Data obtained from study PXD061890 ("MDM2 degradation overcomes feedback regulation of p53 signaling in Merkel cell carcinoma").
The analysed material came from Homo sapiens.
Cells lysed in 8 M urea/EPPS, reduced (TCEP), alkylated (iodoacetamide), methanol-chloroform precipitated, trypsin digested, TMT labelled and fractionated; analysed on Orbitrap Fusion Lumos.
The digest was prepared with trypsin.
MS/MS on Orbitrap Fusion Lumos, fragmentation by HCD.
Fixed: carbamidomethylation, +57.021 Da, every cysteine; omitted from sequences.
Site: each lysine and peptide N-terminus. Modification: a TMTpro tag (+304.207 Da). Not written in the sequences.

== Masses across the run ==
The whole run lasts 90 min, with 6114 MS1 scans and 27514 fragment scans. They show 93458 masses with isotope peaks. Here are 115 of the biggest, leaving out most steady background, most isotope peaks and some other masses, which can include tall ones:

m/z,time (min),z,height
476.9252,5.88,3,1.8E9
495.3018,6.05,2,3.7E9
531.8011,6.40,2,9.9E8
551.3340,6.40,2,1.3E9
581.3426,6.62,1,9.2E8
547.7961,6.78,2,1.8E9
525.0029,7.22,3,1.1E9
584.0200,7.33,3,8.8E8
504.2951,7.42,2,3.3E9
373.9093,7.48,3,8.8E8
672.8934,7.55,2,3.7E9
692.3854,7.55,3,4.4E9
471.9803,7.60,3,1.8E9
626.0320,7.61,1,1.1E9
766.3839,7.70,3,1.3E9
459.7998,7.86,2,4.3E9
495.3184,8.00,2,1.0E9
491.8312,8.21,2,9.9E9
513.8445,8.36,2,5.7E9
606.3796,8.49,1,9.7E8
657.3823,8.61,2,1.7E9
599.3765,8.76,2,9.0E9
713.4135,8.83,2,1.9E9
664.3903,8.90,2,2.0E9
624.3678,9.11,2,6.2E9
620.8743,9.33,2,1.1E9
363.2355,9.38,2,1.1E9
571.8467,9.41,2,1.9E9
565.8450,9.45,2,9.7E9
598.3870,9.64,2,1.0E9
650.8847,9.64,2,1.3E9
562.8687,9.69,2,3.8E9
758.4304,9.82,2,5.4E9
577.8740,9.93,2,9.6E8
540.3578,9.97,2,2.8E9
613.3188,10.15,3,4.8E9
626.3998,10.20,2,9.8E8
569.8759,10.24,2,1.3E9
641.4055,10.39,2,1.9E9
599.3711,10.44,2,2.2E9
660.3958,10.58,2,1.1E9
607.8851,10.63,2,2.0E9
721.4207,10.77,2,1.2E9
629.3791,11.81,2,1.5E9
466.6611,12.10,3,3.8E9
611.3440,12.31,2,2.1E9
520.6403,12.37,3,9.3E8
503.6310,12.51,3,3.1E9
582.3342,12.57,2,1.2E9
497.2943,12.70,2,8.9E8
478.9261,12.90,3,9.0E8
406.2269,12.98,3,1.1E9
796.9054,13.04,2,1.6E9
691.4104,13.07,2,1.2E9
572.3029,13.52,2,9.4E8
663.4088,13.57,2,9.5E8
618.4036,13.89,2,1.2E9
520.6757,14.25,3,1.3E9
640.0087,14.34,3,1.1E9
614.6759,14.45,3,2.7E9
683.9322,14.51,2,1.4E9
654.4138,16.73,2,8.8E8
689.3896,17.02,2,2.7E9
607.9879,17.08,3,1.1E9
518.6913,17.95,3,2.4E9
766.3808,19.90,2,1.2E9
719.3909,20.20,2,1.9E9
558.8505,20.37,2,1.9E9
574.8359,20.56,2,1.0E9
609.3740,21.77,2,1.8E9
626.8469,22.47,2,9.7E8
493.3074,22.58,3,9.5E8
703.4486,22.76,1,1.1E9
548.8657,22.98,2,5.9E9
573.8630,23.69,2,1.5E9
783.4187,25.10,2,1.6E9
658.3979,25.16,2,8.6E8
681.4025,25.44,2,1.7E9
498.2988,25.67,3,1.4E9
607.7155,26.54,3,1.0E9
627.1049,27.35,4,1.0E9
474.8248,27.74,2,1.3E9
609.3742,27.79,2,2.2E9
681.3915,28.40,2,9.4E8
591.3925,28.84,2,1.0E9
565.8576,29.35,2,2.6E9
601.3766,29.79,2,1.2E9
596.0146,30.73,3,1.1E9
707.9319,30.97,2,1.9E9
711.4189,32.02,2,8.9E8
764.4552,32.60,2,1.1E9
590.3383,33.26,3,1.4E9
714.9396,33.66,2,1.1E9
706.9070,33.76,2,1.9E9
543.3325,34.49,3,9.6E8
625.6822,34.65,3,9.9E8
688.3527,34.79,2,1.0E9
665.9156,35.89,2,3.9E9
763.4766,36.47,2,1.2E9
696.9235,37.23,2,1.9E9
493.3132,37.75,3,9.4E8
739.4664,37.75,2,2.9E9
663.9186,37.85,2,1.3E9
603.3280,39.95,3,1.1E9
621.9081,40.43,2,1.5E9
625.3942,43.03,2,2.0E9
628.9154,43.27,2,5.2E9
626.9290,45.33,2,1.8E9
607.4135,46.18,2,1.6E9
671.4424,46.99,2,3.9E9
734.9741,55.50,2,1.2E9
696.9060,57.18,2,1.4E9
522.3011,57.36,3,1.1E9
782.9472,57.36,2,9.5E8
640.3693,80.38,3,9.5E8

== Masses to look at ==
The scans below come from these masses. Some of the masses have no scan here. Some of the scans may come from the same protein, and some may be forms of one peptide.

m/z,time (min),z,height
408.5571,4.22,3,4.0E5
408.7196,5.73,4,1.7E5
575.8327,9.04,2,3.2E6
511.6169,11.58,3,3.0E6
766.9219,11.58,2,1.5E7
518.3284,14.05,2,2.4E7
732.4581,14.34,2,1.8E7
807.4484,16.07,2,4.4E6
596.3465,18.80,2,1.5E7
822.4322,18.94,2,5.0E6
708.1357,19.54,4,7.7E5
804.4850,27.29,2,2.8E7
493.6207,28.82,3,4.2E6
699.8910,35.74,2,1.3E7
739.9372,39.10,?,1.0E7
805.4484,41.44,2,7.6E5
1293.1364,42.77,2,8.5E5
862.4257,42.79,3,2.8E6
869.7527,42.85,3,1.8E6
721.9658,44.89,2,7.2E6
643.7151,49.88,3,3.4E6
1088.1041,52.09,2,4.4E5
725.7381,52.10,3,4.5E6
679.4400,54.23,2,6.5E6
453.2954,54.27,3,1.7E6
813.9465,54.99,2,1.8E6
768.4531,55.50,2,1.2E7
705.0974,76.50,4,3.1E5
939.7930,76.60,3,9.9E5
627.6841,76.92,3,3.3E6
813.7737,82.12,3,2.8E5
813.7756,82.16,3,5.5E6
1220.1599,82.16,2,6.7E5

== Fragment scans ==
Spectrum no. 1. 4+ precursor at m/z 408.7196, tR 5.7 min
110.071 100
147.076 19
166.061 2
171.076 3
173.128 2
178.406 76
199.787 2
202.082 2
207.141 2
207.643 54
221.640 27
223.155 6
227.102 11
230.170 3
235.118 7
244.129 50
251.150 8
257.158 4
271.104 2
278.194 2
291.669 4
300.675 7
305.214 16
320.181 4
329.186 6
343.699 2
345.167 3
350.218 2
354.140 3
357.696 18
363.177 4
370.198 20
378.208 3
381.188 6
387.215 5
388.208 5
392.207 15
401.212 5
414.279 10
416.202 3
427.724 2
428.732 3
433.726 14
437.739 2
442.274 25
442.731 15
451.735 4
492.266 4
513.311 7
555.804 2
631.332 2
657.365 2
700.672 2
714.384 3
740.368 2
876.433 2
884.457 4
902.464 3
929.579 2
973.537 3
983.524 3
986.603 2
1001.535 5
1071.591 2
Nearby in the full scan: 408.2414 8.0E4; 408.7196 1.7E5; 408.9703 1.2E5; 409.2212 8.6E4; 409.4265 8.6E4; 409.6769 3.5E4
Fragment ions: {"y1 +Q": 147.076, "y2 +P": 244.129, "y3 +H": 381.188, "y5 +HI": 631.332, "b1 +H": 442.274, "b1 2+": 221.640, "b2 +A": 513.311, "b2 2+": 257.158, "b3 2+ +S": 300.675, "b4 +G": 657.365, "b4 2+": 329.186, "b5 +G": 714.384, "b5 2+": 357.696, "b6 2+ +S": 401.212, "b7 +T": 902.464, "b7 2+": 451.735, "b8 +V": 1001.535, "y2-NH3": 227.102, "y3-H2O": 363.177, "b3-H2O 2+": 291.669, "b4-H2O 2+": 320.181, "b6-H2O 2+": 392.207, "b7-H2O": 884.457, "b7-H2O 2+": 442.731, "b8-H2O": 983.524, "b8-H2O 2+": 492.266, "a1": 414.279, "a8": 973.537, "int. SGG": 202.082, "int. HI-CO": 223.155, "int. HP": 235.118, "int. HI": 251.150, "int. VHI": 350.218, "int. HIH": 388.208, "imm H": 110.071, "whole tag": 305.214}
Rank 1: HASGGSTVHIHPQ
Confidence: near certain

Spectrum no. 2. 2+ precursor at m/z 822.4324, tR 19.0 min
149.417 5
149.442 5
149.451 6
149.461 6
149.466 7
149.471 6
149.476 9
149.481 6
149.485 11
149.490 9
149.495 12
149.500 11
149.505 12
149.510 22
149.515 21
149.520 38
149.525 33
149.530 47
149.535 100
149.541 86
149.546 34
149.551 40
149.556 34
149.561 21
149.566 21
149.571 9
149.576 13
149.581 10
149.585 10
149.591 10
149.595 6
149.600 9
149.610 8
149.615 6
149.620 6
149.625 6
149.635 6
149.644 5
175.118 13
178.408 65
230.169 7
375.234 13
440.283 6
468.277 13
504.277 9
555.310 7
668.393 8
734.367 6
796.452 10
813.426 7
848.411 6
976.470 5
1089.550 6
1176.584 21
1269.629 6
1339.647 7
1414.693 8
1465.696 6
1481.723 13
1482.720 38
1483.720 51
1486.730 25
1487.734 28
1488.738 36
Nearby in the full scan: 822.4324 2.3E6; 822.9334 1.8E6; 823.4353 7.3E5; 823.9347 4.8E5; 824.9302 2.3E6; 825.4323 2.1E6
Fragment ions: {"y1 +R": 175.118, "y3 +SL": 375.234, "y4 +E": 504.277, "y6 +TE": 734.367, "y7 +N": 848.411, "y8 +Q": 976.470, "y9 +L": 1089.550, "y10 +S": 1176.584, "b1 +Y": 468.277, "b2 +S": 555.310, "b3 +L": 668.393, "b4 +Q": 796.452, "b8": 1269.629, "a1": 440.283, "precursor-H2O 2+": 813.426}
Rank 1: YSLQNTEESLR
Confidence: very likely

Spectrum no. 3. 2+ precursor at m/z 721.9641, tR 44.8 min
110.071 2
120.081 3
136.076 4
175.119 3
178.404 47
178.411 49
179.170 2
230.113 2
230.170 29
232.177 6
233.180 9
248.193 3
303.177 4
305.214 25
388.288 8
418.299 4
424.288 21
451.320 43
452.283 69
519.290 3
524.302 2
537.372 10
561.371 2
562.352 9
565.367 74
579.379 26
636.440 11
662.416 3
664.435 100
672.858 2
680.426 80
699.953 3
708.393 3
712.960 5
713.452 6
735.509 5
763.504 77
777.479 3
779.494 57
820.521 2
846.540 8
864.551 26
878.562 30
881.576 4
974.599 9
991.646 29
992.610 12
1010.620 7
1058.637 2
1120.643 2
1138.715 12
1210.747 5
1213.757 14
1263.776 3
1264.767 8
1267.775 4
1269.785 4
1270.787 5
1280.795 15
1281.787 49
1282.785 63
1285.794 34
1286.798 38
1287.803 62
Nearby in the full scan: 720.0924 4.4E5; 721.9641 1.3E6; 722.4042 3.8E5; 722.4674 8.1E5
Fragment ions: {"y1 +K": 451.320, "y2 +Q": 579.379, "y3 +T": 680.426, "y4 +V": 779.494, "y5 +V": 878.562, "y6 +L": 991.646, "b1 +F": 452.283, "b2 +L": 565.367, "b3 +V": 664.435, "b4 +V": 763.504, "b5 +T": 864.551, "b6 +Q": 992.610, "y2-H2O": 561.371, "y2-NH3": 562.352, "y3-H2O": 662.416, "b5-H2O": 846.540, "b6-H2O": 974.599, "a1": 424.288, "a2": 537.372, "a3": 636.440, "a4": 735.509, "precursor-H2O 2+": 712.960, "precursor-NH3 2+": 713.452, "int. TQ": 230.113, "imm F": 120.081, "whole tag": 305.214}
Rank 1: FLVVTQK
Confidence: near certain

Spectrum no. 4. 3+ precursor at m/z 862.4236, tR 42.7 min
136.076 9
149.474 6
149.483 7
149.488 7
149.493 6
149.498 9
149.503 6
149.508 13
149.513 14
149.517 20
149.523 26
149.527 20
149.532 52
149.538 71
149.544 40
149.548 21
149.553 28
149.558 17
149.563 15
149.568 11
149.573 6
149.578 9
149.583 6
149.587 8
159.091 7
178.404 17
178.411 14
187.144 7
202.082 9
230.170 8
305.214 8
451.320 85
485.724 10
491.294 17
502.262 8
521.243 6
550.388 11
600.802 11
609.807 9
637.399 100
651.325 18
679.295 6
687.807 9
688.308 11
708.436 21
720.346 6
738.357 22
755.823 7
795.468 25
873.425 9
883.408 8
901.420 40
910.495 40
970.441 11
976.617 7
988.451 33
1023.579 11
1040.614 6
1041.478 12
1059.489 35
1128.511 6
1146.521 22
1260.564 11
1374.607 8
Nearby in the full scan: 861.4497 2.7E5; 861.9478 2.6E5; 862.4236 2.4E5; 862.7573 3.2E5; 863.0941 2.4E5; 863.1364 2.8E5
Fragment ions: {"y1 +K": 451.320, "y2 +W": 637.399, "y3 +A": 708.436, "y4 +S": 795.468, "y5 +D": 910.495, "y6 +I": 1023.579, "b1 +W": 491.294, "b2 +C": 651.325, "b3 +S": 738.357, "b4 +Y": 901.420, "b5 +S": 988.451, "b6 +A": 1059.489, "b7 +S": 1146.521, "b8 +N": 1260.564, "b9 +N": 1374.607, "b3-H2O": 720.346, "b4-H2O": 883.408, "b5-H2O": 970.441, "b6-H2O": 1041.478, "b7-H2O": 1128.511, "a4": 873.425, "int. SN": 202.082, "imm Y": 136.076, "imm W": 159.091, "whole tag": 305.214}
Rank 1: WCSYSASNNSTIDSAWK
Confidence: near certain

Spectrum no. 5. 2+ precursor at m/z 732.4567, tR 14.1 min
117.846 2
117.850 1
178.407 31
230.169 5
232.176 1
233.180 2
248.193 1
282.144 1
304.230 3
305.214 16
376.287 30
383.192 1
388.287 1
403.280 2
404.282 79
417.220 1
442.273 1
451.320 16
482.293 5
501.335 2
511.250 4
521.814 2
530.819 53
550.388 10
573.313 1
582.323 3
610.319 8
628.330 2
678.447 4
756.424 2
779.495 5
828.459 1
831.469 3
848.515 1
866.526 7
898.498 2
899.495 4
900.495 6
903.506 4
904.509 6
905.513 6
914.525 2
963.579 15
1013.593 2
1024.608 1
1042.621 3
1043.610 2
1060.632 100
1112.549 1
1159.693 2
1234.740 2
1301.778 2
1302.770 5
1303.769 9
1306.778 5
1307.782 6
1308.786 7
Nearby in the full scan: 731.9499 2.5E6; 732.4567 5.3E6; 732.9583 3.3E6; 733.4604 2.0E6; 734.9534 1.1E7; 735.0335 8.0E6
Fragment ions: {"y1 +K": 451.320, "y2 +V": 550.388, "y3 +Q": 678.447, "y4 +T": 779.495, "y5 +S": 866.526, "y6 +P": 963.579, "y6 2+": 482.293, "y7 +P": 1060.632, "y7 2+": 530.819, "b1 +V": 404.282, "b2 +P": 501.335, "b6": 914.525, "b7 +V": 1013.593, "y5-H2O": 848.515, "y7-H2O": 1042.621, "y7-NH3": 1043.610, "y7-H2O 2+": 521.814, "a1": 376.287, "int. PPS": 282.144, "int. PPST": 383.192, "int. PPSTQ": 511.250, "int. PPSTQV": 610.319, "whole tag": 305.214}
Rank 1: VPPSTQVK
Confidence: near certain

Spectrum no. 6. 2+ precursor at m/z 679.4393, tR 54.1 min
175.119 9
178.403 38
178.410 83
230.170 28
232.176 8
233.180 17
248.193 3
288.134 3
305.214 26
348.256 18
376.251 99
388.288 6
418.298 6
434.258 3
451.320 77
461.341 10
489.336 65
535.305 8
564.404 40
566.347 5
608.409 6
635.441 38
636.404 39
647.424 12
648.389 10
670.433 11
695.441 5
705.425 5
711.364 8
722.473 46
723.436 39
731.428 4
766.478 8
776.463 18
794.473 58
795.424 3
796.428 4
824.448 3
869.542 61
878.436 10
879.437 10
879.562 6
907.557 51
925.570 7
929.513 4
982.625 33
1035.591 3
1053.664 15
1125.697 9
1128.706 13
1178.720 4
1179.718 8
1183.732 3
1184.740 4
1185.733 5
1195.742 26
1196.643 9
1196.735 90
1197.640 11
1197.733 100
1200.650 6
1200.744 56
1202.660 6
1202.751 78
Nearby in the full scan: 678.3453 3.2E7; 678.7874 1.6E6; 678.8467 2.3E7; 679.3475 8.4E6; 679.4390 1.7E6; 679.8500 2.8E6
Fragment ions: {"y1 +K": 451.320, "y2 +L": 564.404, "y3 +A": 635.441, "y4 +S": 722.473, "y5 +F": 869.542, "y6 +I": 982.625, "b1 +A": 376.251, "b2 +I": 489.336, "b3 +F": 636.404, "b4 +S": 723.436, "b5 +A": 794.473, "b6 +L": 907.557, "b4-H2O": 705.425, "b5-H2O": 776.463, "a1": 348.256, "a2": 461.341, "a3": 608.409, "a4": 695.441, "a5": 766.478, "a6": 879.562, "precursor-H2O 2+": 670.433, "whole tag": 305.214}
Rank 1: AIFSALK
Confidence: near certain

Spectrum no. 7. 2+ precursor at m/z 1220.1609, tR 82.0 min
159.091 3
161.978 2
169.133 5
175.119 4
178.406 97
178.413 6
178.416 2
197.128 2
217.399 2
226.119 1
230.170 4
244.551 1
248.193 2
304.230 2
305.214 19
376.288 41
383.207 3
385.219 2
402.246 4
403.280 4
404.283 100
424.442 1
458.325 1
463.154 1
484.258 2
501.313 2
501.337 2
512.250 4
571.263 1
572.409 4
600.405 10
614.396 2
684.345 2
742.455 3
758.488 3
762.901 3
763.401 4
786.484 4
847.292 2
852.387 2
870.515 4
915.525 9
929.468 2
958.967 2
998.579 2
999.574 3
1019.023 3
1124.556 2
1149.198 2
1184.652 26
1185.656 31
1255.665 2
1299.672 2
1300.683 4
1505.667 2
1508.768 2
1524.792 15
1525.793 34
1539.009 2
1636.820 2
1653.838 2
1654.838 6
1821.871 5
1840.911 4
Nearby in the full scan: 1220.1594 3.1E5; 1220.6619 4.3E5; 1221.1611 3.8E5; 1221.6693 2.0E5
Fragment ions: {"y1 +R": 175.119, "y3 +NI": 402.246, "y4 +V": 501.313, "y5 +L": 614.396, "y6 +Q": 742.455, "y7 +Q": 870.515, "y8 +Q": 998.579, "y9 +W": 1184.652, "y10 +D": 1299.672, "y12 +PQ": 1524.792, "y12 2+": 762.901, "y13 +E": 1653.838, "b1 +V": 404.283, "b2 +P": 501.337, "b3 +V": 600.405, "b4 +W": 786.484, "b5 +E": 915.525, "b8 +PQD": 1255.665, "y3-NH3": 385.219, "y13-NH3": 1636.820, "a1": 376.288, "a3": 572.409, "a4": 758.488, "int. PV-CO": 169.133, "int. PV": 197.128, "int. PQ": 226.119, "int. PVW": 383.207, "int. PVWE": 512.250, "int. WQQQ": 571.263, "imm W": 159.091, "whole tag": 305.214, "y12 2+ 13C": 763.401, "y9 13C": 1185.656}
Rank 1: VPVWEPQDWQQQLVNIR
Confidence: near certain

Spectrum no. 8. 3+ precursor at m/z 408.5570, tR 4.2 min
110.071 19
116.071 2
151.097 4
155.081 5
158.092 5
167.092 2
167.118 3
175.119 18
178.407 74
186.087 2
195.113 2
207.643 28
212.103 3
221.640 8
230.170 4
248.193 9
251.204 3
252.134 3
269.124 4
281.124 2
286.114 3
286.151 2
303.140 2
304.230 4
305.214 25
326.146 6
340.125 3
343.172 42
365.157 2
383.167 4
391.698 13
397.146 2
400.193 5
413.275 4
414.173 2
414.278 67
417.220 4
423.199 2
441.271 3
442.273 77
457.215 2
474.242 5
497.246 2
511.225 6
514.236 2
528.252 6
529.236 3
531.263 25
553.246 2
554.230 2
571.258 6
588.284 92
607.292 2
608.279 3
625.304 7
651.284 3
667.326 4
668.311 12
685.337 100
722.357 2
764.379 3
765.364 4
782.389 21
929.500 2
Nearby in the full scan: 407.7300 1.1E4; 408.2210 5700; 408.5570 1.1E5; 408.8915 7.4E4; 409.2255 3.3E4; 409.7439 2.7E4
Fragment ions: {"y1 +R": 175.119, "y4 +GGQ": 417.220, "y5 +G": 474.242, "y6 +G": 531.263, "y7 +G": 588.284, "y8 +P": 685.337, "y8 2+": 343.172, "y9 +P": 782.389, "y9 2+": 391.698, "b1 +H": 442.273, "b1 2+": 221.640, "y1-NH3": 158.092, "y2-NH3": 286.151, "y4-NH3": 400.193, "y5-NH3": 457.215, "y6-NH3": 514.236, "y7-NH3": 571.258, "y8-NH3": 668.311, "y9-NH3": 765.364, "a1": 414.278, "int. PG": 155.081, "int. PP-CO": 167.118, "int. GQ": 186.087, "int. PP": 195.113, "int. PGG": 212.103, "int. PPG": 252.134, "int. PGGG": 269.124, "int. PGGGG": 326.146, "int. PGGGGG": 383.167, "int. PPGGGG": 423.199, "imm H": 110.071, "whole tag": 305.214}
Rank 1: HPPGGGGGQR
Confidence: near certain

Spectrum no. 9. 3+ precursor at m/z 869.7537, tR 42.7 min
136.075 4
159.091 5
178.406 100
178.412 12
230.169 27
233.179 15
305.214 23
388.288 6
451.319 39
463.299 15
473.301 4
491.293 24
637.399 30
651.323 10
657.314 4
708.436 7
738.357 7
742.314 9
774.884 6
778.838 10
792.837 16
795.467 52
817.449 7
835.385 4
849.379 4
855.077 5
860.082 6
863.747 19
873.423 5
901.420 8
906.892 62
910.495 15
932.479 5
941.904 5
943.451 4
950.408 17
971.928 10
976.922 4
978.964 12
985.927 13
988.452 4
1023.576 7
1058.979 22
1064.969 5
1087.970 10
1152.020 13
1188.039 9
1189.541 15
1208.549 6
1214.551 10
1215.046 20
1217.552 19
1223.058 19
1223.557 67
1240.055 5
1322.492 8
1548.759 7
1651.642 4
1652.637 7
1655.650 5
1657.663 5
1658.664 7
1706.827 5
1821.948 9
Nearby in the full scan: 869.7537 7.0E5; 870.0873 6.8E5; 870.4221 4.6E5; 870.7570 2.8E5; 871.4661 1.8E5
Relative to scan 4, the neutral mass is about 21.99 Da heavier. Recurring here: that scan's b2, b3, b4, b5, y1, y2, y3 and y4. Moved by the same mass: scan 4's y5 to 932.479.
Fragment ions: {"y1 +K": 451.319, "y2 +W": 637.399, "y3 +A": 708.436, "y4 +S": 795.467, "y5 +D[+21.9819]": 932.479, "y11": 1548.759, "y11 2+": 774.884, "y13 +SA": 1706.827, "y15 2+ +SY": 978.964, "y16 2+ +C": 1058.979, "b1 +W": 491.293, "b2 +C": 651.323, "b3 +S": 738.357, "b4 +Y": 901.420, "b5 +S": 988.452, "a1": 463.299, "a4": 873.423, "precursor-H2O 3+": 863.747, "imm Y": 136.075, "imm W": 159.091, "whole tag": 305.214}
Rank 1: WCSYSASNNSTIDSAWK with a sodium ion in place of a proton (+21.982 Da); the site is not settled
Confidence: very likely

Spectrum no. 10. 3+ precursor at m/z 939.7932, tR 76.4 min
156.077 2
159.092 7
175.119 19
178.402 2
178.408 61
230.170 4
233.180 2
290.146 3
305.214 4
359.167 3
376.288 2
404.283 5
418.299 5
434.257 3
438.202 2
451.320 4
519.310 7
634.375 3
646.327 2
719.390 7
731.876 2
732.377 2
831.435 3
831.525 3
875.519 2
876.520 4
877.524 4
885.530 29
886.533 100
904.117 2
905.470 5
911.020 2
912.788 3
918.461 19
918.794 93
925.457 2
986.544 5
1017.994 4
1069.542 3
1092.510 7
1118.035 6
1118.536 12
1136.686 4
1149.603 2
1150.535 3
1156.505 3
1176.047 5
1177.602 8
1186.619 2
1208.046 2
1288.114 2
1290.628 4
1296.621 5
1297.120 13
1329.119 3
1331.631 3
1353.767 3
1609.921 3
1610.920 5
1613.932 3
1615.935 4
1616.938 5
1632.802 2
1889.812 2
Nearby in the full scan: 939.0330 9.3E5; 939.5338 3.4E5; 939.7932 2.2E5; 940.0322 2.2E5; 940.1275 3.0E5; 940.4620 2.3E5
Fragment ions: {"y1 +R": 175.119, "y2 +D": 290.146, "y9": 1156.505, "b1 +V": 404.283, "b2 +D": 519.310, "b4 +AE": 719.390, "b5 +W": 905.470, "b11 2+": 831.435, "y9-CH4SO": 1092.510, "a1": 376.288, "precursor-CH4SO 3+": 918.461, "imm W": 159.092, "whole tag": 305.214}
Rank 1: VDAEWWAETLRPYQSPFM[+15.9949]DR
Confidence: very likely

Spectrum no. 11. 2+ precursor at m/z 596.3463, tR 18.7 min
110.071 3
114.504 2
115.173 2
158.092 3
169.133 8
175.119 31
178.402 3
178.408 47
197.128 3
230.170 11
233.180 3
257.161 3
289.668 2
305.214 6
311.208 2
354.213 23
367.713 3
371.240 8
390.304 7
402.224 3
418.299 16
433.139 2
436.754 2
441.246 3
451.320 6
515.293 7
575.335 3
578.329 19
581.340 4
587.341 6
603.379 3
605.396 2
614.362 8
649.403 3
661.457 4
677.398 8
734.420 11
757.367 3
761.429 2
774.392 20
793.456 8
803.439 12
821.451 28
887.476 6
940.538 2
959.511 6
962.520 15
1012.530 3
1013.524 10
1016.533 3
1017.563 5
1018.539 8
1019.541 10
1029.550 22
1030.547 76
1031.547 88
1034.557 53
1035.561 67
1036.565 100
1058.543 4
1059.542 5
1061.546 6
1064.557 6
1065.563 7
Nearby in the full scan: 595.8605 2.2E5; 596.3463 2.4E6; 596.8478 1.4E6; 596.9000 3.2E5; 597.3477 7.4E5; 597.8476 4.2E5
Fragment ions: {"y1 +R": 175.119, "y3 +PV": 371.240, "y5 +GS": 515.293, "y6 +V": 614.362, "y7 +C": 774.392, "b1 +L": 418.299, "b2 +C": 578.329, "b3 +V": 677.398, "b4 +G": 734.420, "b5 +S": 821.451, "b7 +PV": 1017.563, "y1-NH3": 158.092, "y2-NH3": 257.161, "y3-NH3": 354.213, "y4-NH3": 441.246, "y7-NH3": 757.367, "b5-H2O": 803.439, "a1": 390.304, "a3": 649.403, "a5": 793.456, "precursor-H2O 2+": 587.341, "whole tag": 305.214}
Rank 1: LCVGSPVR
Confidence: near certain

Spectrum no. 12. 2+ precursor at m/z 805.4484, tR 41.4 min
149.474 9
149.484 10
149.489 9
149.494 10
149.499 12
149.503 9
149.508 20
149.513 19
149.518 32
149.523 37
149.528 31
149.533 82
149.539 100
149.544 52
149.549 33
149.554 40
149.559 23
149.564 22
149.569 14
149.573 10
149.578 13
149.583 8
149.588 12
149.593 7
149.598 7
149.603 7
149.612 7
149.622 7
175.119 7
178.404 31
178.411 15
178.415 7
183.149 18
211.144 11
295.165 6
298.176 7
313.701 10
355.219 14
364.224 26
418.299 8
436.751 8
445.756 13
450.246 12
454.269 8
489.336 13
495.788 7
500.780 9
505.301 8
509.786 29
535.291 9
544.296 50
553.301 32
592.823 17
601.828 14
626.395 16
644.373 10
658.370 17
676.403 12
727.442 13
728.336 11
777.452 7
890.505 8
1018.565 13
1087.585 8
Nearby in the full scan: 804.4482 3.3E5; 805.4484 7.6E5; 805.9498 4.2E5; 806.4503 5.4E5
Fragment ions: {"y2 +LY": 295.165, "y4 +PL": 505.301, "b1 +L": 418.299, "b2 +A": 489.336, "b3 +H": 626.395, "b4 +T": 727.442, "b5 +Y": 890.505, "b5 2+": 445.756, "b6 +Q": 1018.565, "b6 2+": 509.786, "b7 2+ +S": 553.301, "b8 2+ +P": 601.828, "b9 2+ +L": 658.370, "b5-H2O 2+": 436.751, "b6-H2O 2+": 500.780, "b7-H2O": 1087.585, "b7-H2O 2+": 544.296, "b8-H2O 2+": 592.823, "int. SPL": 298.176}
Rank 1: LAHTYQSPLLY
Confidence: near certain

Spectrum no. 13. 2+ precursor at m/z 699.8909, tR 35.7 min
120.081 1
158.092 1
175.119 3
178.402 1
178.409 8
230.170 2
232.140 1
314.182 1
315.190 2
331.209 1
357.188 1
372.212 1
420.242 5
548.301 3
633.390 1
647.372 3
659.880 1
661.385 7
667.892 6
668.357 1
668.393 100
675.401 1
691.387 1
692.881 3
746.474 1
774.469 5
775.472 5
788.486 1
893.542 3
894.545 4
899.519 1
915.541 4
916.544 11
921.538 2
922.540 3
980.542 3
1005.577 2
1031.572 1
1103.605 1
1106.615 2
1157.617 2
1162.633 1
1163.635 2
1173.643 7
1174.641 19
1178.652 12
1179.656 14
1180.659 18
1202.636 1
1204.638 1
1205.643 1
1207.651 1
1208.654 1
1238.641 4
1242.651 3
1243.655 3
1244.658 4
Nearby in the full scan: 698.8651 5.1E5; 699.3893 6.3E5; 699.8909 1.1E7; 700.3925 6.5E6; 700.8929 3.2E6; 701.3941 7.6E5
Fragment ions: {"y1 +R": 175.119, "y2 +G": 232.140, "y3 +V": 331.209, "b1 +D": 420.242, "b2 +Q": 548.301, "b3 +I": 661.385, "b4 +I": 774.469, "b5 +F": 921.538, "y1-NH3": 158.092, "y3-NH3": 314.182, "y8-CH4SO": 915.541, "a3": 633.390, "a4": 746.474, "a5": 893.542, "precursor-CH4SO 2+": 667.892, "imm F": 120.081, "b4 13C": 775.472}
Rank 1: DQIIFM[+15.9949]VGR
Confidence: very likely

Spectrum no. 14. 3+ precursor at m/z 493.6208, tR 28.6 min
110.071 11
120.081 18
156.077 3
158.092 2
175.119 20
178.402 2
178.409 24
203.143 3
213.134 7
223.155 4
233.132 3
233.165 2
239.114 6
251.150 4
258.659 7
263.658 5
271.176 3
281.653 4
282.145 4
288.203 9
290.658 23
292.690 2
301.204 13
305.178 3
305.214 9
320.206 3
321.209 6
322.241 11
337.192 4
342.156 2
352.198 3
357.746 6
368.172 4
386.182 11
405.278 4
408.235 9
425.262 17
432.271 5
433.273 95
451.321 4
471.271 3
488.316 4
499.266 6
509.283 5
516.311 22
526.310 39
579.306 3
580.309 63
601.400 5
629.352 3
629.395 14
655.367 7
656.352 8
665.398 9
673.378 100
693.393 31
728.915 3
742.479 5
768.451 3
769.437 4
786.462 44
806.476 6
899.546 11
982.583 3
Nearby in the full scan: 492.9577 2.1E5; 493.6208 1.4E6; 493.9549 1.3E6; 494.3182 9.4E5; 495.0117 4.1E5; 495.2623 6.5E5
Fragment ions: {"y1 +R": 175.119, "y2 +I": 288.203, "y3 +H": 425.262, "y3 2+": 213.134, "y4 +T": 526.310, "y4 2+": 263.658, "y5 +F": 673.378, "y5 2+": 337.192, "y6 +L": 786.462, "y7 +L": 899.546, "b1 +Q": 433.273, "b2 +M[+15.9949]": 580.309, "b3 +L": 693.393, "b4 +L": 806.476, "y1-NH3": 158.092, "y2-NH3": 271.176, "y3-NH3": 408.235, "y4-NH3": 509.283, "y5-H2O": 655.367, "y5-NH3": 656.352, "y6-H2O": 768.451, "y6-NH3": 769.437, "y8-CH4SO": 982.583, "b2-CH4SO": 516.311, "b3-CH4SO": 629.395, "b4-CH4SO": 742.479, "a1": 405.278, "a3": 665.398, "int. HI-CO": 223.155, "int. TH": 239.114, "int. HI": 251.150, "int. THI": 352.198, "int. FTH-H2O": 368.172, "int. FTH": 386.182, "int. LFTH": 499.266, "imm H": 110.071, "imm F": 120.081, "whole tag": 305.214}
Rank 1: QM[+15.9949]LLFTHIR
Confidence: near certain

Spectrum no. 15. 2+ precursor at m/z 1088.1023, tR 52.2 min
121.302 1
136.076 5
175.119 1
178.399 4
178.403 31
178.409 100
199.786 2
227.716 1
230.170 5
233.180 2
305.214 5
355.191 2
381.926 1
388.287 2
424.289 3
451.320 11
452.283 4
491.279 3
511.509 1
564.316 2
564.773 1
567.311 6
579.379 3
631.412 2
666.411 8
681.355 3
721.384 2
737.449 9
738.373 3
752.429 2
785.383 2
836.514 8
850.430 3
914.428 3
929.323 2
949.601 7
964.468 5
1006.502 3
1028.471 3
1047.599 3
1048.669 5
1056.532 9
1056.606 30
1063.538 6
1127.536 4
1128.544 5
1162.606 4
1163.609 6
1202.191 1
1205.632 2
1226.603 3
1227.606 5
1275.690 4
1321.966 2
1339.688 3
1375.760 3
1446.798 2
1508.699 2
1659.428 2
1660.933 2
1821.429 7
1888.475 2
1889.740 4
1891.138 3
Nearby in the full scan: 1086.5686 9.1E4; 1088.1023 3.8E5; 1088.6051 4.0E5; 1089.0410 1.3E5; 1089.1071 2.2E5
Fragment ions: {"y1 +K": 451.320, "y2 +Q": 579.379, "y3 +S": 666.411, "y4 +A": 737.449, "y5 +V": 836.514, "y6 +I": 949.601, "y7 +V": 1048.669, "b1 +F": 452.283, "b2 +D": 567.311, "b4 +M[+15.9949]A": 785.383, "b5 +E": 914.428, "b6 +N": 1028.471, "b7 +V": 1127.536, "b8 +V": 1226.603, "b9 +I": 1339.688, "b4-CH4SO": 721.384, "b5-CH4SO": 850.430, "b6-CH4SO": 964.468, "b7-CH4SO": 1063.538, "b8-CH4SO": 1162.606, "b9-CH4SO": 1275.690, "a1": 424.289, "whole tag": 305.214, "b7 13C": 1128.544}
Rank 1: FDM[+15.9949]AENVVIVASQK
Confidence: near certain

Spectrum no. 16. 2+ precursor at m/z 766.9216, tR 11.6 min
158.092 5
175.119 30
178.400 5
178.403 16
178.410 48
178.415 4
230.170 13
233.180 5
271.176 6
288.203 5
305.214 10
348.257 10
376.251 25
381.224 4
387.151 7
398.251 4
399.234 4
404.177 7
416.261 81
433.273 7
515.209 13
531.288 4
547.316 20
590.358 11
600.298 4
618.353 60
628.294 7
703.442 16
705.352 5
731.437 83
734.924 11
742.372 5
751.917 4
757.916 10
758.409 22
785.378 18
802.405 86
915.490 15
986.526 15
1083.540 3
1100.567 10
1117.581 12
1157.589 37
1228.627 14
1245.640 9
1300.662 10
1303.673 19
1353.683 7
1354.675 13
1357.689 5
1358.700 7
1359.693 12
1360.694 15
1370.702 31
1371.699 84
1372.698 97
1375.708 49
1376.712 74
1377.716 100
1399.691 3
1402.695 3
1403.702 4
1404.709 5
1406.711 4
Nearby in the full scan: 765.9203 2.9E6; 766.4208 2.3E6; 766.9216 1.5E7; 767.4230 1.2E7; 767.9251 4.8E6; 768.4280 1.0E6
Fragment ions: {"y1 +R": 175.119, "y2 +I": 288.203, "y3 +Q": 416.261, "y4 +D": 531.288, "y6 +SS": 705.352, "y7 +P": 802.405, "y8 +I": 915.490, "y9 +A": 986.526, "y10 +N": 1100.567, "y11 +G": 1157.589, "b1 +A": 376.251, "b2 +G": 433.273, "b3 +N": 547.316, "b4 +A": 618.353, "b5 +I": 731.437, "b9": 1117.581, "b10 +Q": 1245.640, "y1-NH3": 158.092, "y2-NH3": 271.176, "y3-H2O": 398.251, "y3-NH3": 399.234, "y7-NH3": 785.378, "y10-NH3": 1083.540, "a1": 348.257, "a4": 590.358, "a5": 703.442, "precursor-H2O 2+": 757.916, "precursor-NH3 2+": 758.409, "int. PSSD": 387.151, "int. PSSDQ": 515.209, "int. PSSDQI": 628.294, "whole tag": 305.214}
Rank 1: AGNAIPSSDQIR
Confidence: near certain

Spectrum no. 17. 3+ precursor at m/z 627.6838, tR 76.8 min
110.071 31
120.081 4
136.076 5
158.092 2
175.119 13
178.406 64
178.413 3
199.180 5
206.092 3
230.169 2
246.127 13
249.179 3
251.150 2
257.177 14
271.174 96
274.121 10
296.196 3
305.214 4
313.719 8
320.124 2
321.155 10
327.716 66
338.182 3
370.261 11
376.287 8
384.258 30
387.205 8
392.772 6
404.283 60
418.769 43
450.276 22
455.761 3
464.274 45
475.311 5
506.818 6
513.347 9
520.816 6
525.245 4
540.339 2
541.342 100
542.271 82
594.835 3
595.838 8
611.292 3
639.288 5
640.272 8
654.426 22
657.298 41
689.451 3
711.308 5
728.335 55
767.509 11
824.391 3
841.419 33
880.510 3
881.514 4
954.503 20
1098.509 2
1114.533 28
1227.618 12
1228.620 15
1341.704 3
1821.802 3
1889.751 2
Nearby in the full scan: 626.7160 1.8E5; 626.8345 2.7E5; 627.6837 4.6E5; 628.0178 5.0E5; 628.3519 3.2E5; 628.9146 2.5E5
Fragment ions: {"y1 +R": 175.119, "y2 +Y": 338.182, "y4 +GF": 542.271, "y5 +N[+0.9840]": 657.298, "y6 +A": 728.335, "y7 +L": 841.419, "y8 +L": 954.503, "y9 +C": 1114.533, "y10 +L": 1227.618, "b1 +V": 404.283, "b2 +H": 541.342, "b2 2+": 271.174, "b3 +L": 654.426, "b3 2+": 327.716, "b4 +L": 767.509, "b4 2+": 384.258, "b5 2+ +C": 464.274, "b6 2+ +L": 520.816, "y1-NH3": 158.092, "y2-NH3": 321.155, "y4-NH3": 525.245, "y5-NH3": 640.272, "y6-NH3": 711.308, "y7-NH3": 824.391, "a1": 376.287, "a2": 513.347, "int. LC-CO": 246.127, "int. HL": 251.150, "int. LC": 274.121, "int. N[+0.9840]GF": 320.124, "int. LLC": 387.205, "imm H": 110.071, "imm F": 120.081, "imm Y": 136.076, "whole tag": 305.214, "y10 13C": 1228.620}
Rank 1: VHLLCLLAN[+0.9840]GFYR
Confidence: near certain

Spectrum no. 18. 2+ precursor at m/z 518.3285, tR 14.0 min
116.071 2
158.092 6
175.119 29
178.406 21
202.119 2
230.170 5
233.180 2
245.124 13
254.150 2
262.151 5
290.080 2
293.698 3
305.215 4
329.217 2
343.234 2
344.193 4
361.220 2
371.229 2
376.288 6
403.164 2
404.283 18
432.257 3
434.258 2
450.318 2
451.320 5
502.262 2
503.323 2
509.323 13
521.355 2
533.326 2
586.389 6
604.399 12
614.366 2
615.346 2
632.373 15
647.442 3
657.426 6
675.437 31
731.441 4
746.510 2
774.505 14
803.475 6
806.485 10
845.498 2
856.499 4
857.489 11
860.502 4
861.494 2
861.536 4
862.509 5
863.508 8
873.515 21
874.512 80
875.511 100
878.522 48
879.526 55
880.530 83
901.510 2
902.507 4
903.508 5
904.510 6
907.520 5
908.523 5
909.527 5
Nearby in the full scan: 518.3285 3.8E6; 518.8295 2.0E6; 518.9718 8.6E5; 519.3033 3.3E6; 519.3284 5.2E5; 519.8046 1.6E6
Fragment ions: {"y1 +R": 175.119, "y2 +S": 262.151, "y3 +V": 361.220, "y4 +A": 432.257, "y6 +IS": 632.373, "b1 +V": 404.283, "b3 +IS": 604.399, "b4 +A": 675.437, "b5 +V": 774.505, "b6 +S": 861.536, "y1-NH3": 158.092, "y2-NH3": 245.124, "y3-NH3": 344.193, "y5-NH3": 502.262, "y6-H2O": 614.366, "y6-NH3": 615.346, "b3-H2O": 586.389, "b4-H2O": 657.426, "a1": 376.288, "a4": 647.442, "a5": 746.510, "precursor-H2O 2+": 509.323, "int. ISAV": 371.229, "whole tag": 305.215}
Rank 1: VISAVSR
Confidence: near certain

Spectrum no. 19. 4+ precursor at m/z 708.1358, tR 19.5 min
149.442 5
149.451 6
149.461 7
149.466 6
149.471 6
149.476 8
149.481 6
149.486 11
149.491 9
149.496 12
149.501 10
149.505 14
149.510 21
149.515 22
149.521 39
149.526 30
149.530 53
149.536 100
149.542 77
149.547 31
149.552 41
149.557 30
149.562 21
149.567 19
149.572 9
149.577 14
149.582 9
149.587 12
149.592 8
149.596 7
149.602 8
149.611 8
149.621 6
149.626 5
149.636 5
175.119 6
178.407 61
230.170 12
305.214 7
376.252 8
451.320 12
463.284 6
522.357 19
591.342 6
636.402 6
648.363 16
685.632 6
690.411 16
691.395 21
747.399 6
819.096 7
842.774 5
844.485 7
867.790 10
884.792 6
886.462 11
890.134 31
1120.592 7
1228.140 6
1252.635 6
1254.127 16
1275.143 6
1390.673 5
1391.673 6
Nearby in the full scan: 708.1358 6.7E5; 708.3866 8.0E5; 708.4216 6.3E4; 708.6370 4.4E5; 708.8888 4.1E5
Fragment ions: {"y1 +R": 175.119, "y8": 1390.673, "b1 +A": 376.252, "b2 +S": 463.284, "b3 +Q": 591.342, "b4 +G": 648.363, "b6 +PV": 844.485, "whole tag": 305.214, "y8 13C": 1391.673}
Rank 1: ASQGPVYKGVCKCFCR
Confidence: very likely

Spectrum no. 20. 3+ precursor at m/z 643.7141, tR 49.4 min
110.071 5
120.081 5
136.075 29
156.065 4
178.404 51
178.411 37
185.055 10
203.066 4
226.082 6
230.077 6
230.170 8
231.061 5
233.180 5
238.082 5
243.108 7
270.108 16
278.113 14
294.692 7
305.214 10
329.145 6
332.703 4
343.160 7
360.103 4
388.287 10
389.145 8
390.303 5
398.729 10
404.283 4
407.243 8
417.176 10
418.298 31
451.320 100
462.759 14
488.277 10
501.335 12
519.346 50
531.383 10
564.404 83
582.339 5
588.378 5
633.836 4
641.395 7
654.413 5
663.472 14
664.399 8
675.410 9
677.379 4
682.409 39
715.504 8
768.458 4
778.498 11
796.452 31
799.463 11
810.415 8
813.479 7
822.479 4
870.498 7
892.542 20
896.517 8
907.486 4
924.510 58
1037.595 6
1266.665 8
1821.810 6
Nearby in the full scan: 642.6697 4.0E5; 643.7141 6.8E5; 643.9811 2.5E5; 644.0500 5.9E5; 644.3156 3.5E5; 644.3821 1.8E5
Fragment ions: {"y1 +K": 451.320, "y2 +I": 564.404, "y3 +V": 663.472, "y4 +D": 778.498, "y5 +N": 892.542, "b1 +L": 418.298, "b2 +T": 519.346, "b3 +Y": 682.409, "b4 +N": 796.452, "b5 +Q": 924.510, "b6 +I": 1037.595, "b8 +ND": 1266.665, "b2-H2O": 501.335, "b3-H2O": 664.399, "b5-NH3": 907.486, "a1": 390.303, "a3": 654.413, "a4": 768.458, "a5": 896.517, "int. ND": 230.077, "int. NQ": 243.108, "int. YN": 278.113, "int. NDV": 329.145, "int. IND": 343.160, "imm Y": 136.075, "whole tag": 305.214}
Rank 1: LTYNQINDVIK
Confidence: near certain

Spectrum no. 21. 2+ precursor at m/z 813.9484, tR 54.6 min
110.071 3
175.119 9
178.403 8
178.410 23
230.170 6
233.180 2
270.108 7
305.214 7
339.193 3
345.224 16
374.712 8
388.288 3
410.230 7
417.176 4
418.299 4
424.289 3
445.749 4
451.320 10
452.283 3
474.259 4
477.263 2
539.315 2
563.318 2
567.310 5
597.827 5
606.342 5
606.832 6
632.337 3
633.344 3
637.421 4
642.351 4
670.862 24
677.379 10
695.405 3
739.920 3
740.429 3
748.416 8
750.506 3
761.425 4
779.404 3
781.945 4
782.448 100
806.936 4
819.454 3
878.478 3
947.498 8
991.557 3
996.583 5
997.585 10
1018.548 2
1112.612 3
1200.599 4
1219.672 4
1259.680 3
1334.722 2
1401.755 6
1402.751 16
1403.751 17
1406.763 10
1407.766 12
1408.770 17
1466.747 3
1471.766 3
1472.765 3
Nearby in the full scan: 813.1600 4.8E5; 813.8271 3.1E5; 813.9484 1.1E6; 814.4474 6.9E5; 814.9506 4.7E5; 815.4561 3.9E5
Fragment ions: {"y1 +R": 175.119, "y3 +VA": 345.224, "b1 +F": 452.283, "b2 +D": 567.310, "y9-CH4SO": 996.583, "a1": 424.289, "a2": 539.315, "precursor-CH4SO 2+": 781.945, "whole tag": 305.214}
Rank 1: FDM[+15.9949]VQLIDVAR
Confidence: very likely

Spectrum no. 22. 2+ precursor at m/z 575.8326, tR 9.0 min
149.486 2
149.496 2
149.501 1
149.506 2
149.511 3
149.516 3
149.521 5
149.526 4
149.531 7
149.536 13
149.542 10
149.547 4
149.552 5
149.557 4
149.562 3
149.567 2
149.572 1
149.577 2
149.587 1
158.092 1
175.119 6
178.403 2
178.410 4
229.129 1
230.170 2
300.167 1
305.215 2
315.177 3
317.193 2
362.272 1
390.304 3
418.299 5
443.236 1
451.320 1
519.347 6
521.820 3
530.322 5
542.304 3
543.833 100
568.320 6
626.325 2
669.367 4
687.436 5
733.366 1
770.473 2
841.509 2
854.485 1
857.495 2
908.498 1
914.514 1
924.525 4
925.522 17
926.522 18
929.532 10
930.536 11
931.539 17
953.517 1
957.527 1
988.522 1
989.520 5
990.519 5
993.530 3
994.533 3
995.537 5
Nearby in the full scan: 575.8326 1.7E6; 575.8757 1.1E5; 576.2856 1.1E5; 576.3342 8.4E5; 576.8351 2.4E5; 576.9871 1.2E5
Fragment ions: {"y1 +R": 175.119, "y3 +AA": 317.193, "y7": 733.366, "b1 +I": 418.299, "b2 +T": 519.347, "b4 +PA": 687.436, "y1-NH3": 158.092, "y2-NH3": 229.129, "y3-NH3": 300.167, "y6-CH4SO": 568.320, "y7-CH4SO": 669.367, "b5-CH4SO": 770.473, "b6-CH4SO": 841.509, "a1": 390.304, "precursor-CH4SO 2+": 543.833, "whole tag": 305.215}
Rank 1: ITPAM[+15.9949]AAR
Confidence: very likely

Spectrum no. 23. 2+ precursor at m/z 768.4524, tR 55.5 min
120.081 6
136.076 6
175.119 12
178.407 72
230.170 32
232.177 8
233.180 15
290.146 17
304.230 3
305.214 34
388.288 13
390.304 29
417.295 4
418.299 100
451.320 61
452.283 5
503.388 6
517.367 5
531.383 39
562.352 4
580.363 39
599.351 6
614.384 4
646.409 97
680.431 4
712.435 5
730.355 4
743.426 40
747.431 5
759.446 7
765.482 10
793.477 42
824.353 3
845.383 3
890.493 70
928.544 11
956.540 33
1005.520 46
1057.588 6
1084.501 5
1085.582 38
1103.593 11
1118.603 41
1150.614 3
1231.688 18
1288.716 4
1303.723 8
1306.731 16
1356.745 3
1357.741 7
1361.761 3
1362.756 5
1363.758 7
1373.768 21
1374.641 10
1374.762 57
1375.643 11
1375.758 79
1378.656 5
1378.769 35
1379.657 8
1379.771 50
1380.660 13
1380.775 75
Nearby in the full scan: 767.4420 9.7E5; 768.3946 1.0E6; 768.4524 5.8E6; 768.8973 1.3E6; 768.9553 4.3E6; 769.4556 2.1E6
Fragment ions: {"y1 +K": 451.320, "y2 +E": 580.363, "y3 +Y": 743.426, "y4 +F": 890.493, "y5 +D": 1005.520, "y6 +I": 1118.603, "b1 +L": 418.299, "b2 +I": 531.383, "b3 +D": 646.409, "b4 +F": 793.477, "b5 +Y": 956.540, "b6 +E": 1085.582, "y2-H2O": 562.352, "a1": 390.304, "a2": 503.388, "a4": 765.482, "a5": 928.544, "a6": 1057.588, "precursor-H2O 2+": 759.446, "imm F": 120.081, "imm Y": 136.076, "whole tag": 305.214}
Rank 1: LIDFYEK
Confidence: likely
Alternative assignments: ILDFYEK (long shot)

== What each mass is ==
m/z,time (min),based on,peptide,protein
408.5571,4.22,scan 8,HPPGGGGGQR,RBM15
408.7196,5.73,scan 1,HASGGSTVHIHPQ,HUWE1
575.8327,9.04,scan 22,ITPAM[+15.9949]AAR,HUWE1
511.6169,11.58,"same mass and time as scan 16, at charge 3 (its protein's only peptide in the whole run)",AGNAIPSSDQIR,LMAN1 (rests on one peptide)
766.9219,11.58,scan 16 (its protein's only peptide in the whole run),AGNAIPSSDQIR,LMAN1 (rests on one peptide)
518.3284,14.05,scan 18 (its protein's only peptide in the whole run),VISAVSR,VAV2 (rests on one peptide)
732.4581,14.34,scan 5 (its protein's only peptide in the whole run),VPPSTQVK,CFDP1 (rests on one peptide)
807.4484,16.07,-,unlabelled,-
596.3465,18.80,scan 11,LCVGSPVR,HUWE1
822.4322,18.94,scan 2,YSLQNTEESLR,CENPM
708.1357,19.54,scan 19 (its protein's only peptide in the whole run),ASQGPVYKGVCKCFCR,CARHSP1 (rests on one peptide)
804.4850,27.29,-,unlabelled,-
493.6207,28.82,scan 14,QM[+15.9949]LLFTHIR,HUWE1
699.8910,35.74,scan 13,DQIIFM[+15.9949]VGR,ARAF (or a close relative)
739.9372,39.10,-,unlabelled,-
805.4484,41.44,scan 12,LAHTYQSPLLY,CENPM
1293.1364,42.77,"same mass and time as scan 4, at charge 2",WCSYSASNNSTIDSAWK,HUWE1
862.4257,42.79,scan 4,WCSYSASNNSTIDSAWK,HUWE1
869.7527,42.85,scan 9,WCSYSASNNSTIDSAWK with a sodium ion in place of a proton (+21.982 Da); the site is not settled,HUWE1
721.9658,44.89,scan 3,FLVVTQK,HUWE1
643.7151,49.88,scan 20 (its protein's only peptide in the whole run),LTYNQINDVIK,SKA1 (rests on one peptide)
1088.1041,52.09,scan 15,FDM[+15.9949]AENVVIVASQK,HUWE1
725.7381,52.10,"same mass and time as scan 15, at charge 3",FDM[+15.9949]AENVVIVASQK,HUWE1
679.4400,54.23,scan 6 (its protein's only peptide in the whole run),AIFSALK,CEP57 (rests on one peptide)
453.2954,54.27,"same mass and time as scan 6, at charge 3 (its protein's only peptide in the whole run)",AIFSALK,CEP57 (rests on one peptide)
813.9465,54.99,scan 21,FDM[+15.9949]VQLIDVAR,ARAF
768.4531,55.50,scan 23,LIDFYEK (I or L uncertain),HUWE1 (or a close relative)
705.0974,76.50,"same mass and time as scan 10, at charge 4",VDAEWWAETLRPYQSPFM[+15.9949]DR,XPC
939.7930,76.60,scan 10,VDAEWWAETLRPYQSPFM[+15.9949]DR,XPC
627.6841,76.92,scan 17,VHLLCLLAN[+0.9840]GFYR,XPC
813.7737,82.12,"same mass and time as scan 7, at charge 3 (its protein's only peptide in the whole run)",VPVWEPQDWQQQLVNIR,NTHL1 (rests on one peptide)
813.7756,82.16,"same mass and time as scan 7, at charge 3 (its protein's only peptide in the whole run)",VPVWEPQDWQQQLVNIR,NTHL1 (rests on one peptide)
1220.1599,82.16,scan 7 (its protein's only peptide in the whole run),VPVWEPQDWQQQLVNIR,NTHL1 (rests on one peptide)

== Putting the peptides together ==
- Scans 1, 3, 4, 9, 11, 14, 15, 22 and 23: 8 peptides of E3 ubiquitin-protein ligase HUWE1 (HUWE1, Q7Z6Z7). These scans cover residues 254-262, 1038-1045, 1073-1080, 1241-1247, 1589-1595, 1627-1643, 3315-3327 and 3684-3697 of its 4374 residues. 1 of the peptides could also come from a close relative.
- Scans 2 and 12: 2 peptides of Centromere protein M (CENPM, Q9NSP4). These scans cover residues 76-86 and 120-130 of its 180 residues.
- Scans 10 and 17: 2 peptides of DNA repair protein complementing XP-C cells (XPC, Q01831). These scans cover residues 208-220 and 598-617 of its 940 residues.
- Scans 13 and 21: 2 peptides of Serine/threonine-protein kinase A-Raf (ARAF, P10398). These scans cover residues 401-411 and 516-524 of its 606 residues. 1 of the peptides could also come from a close relative.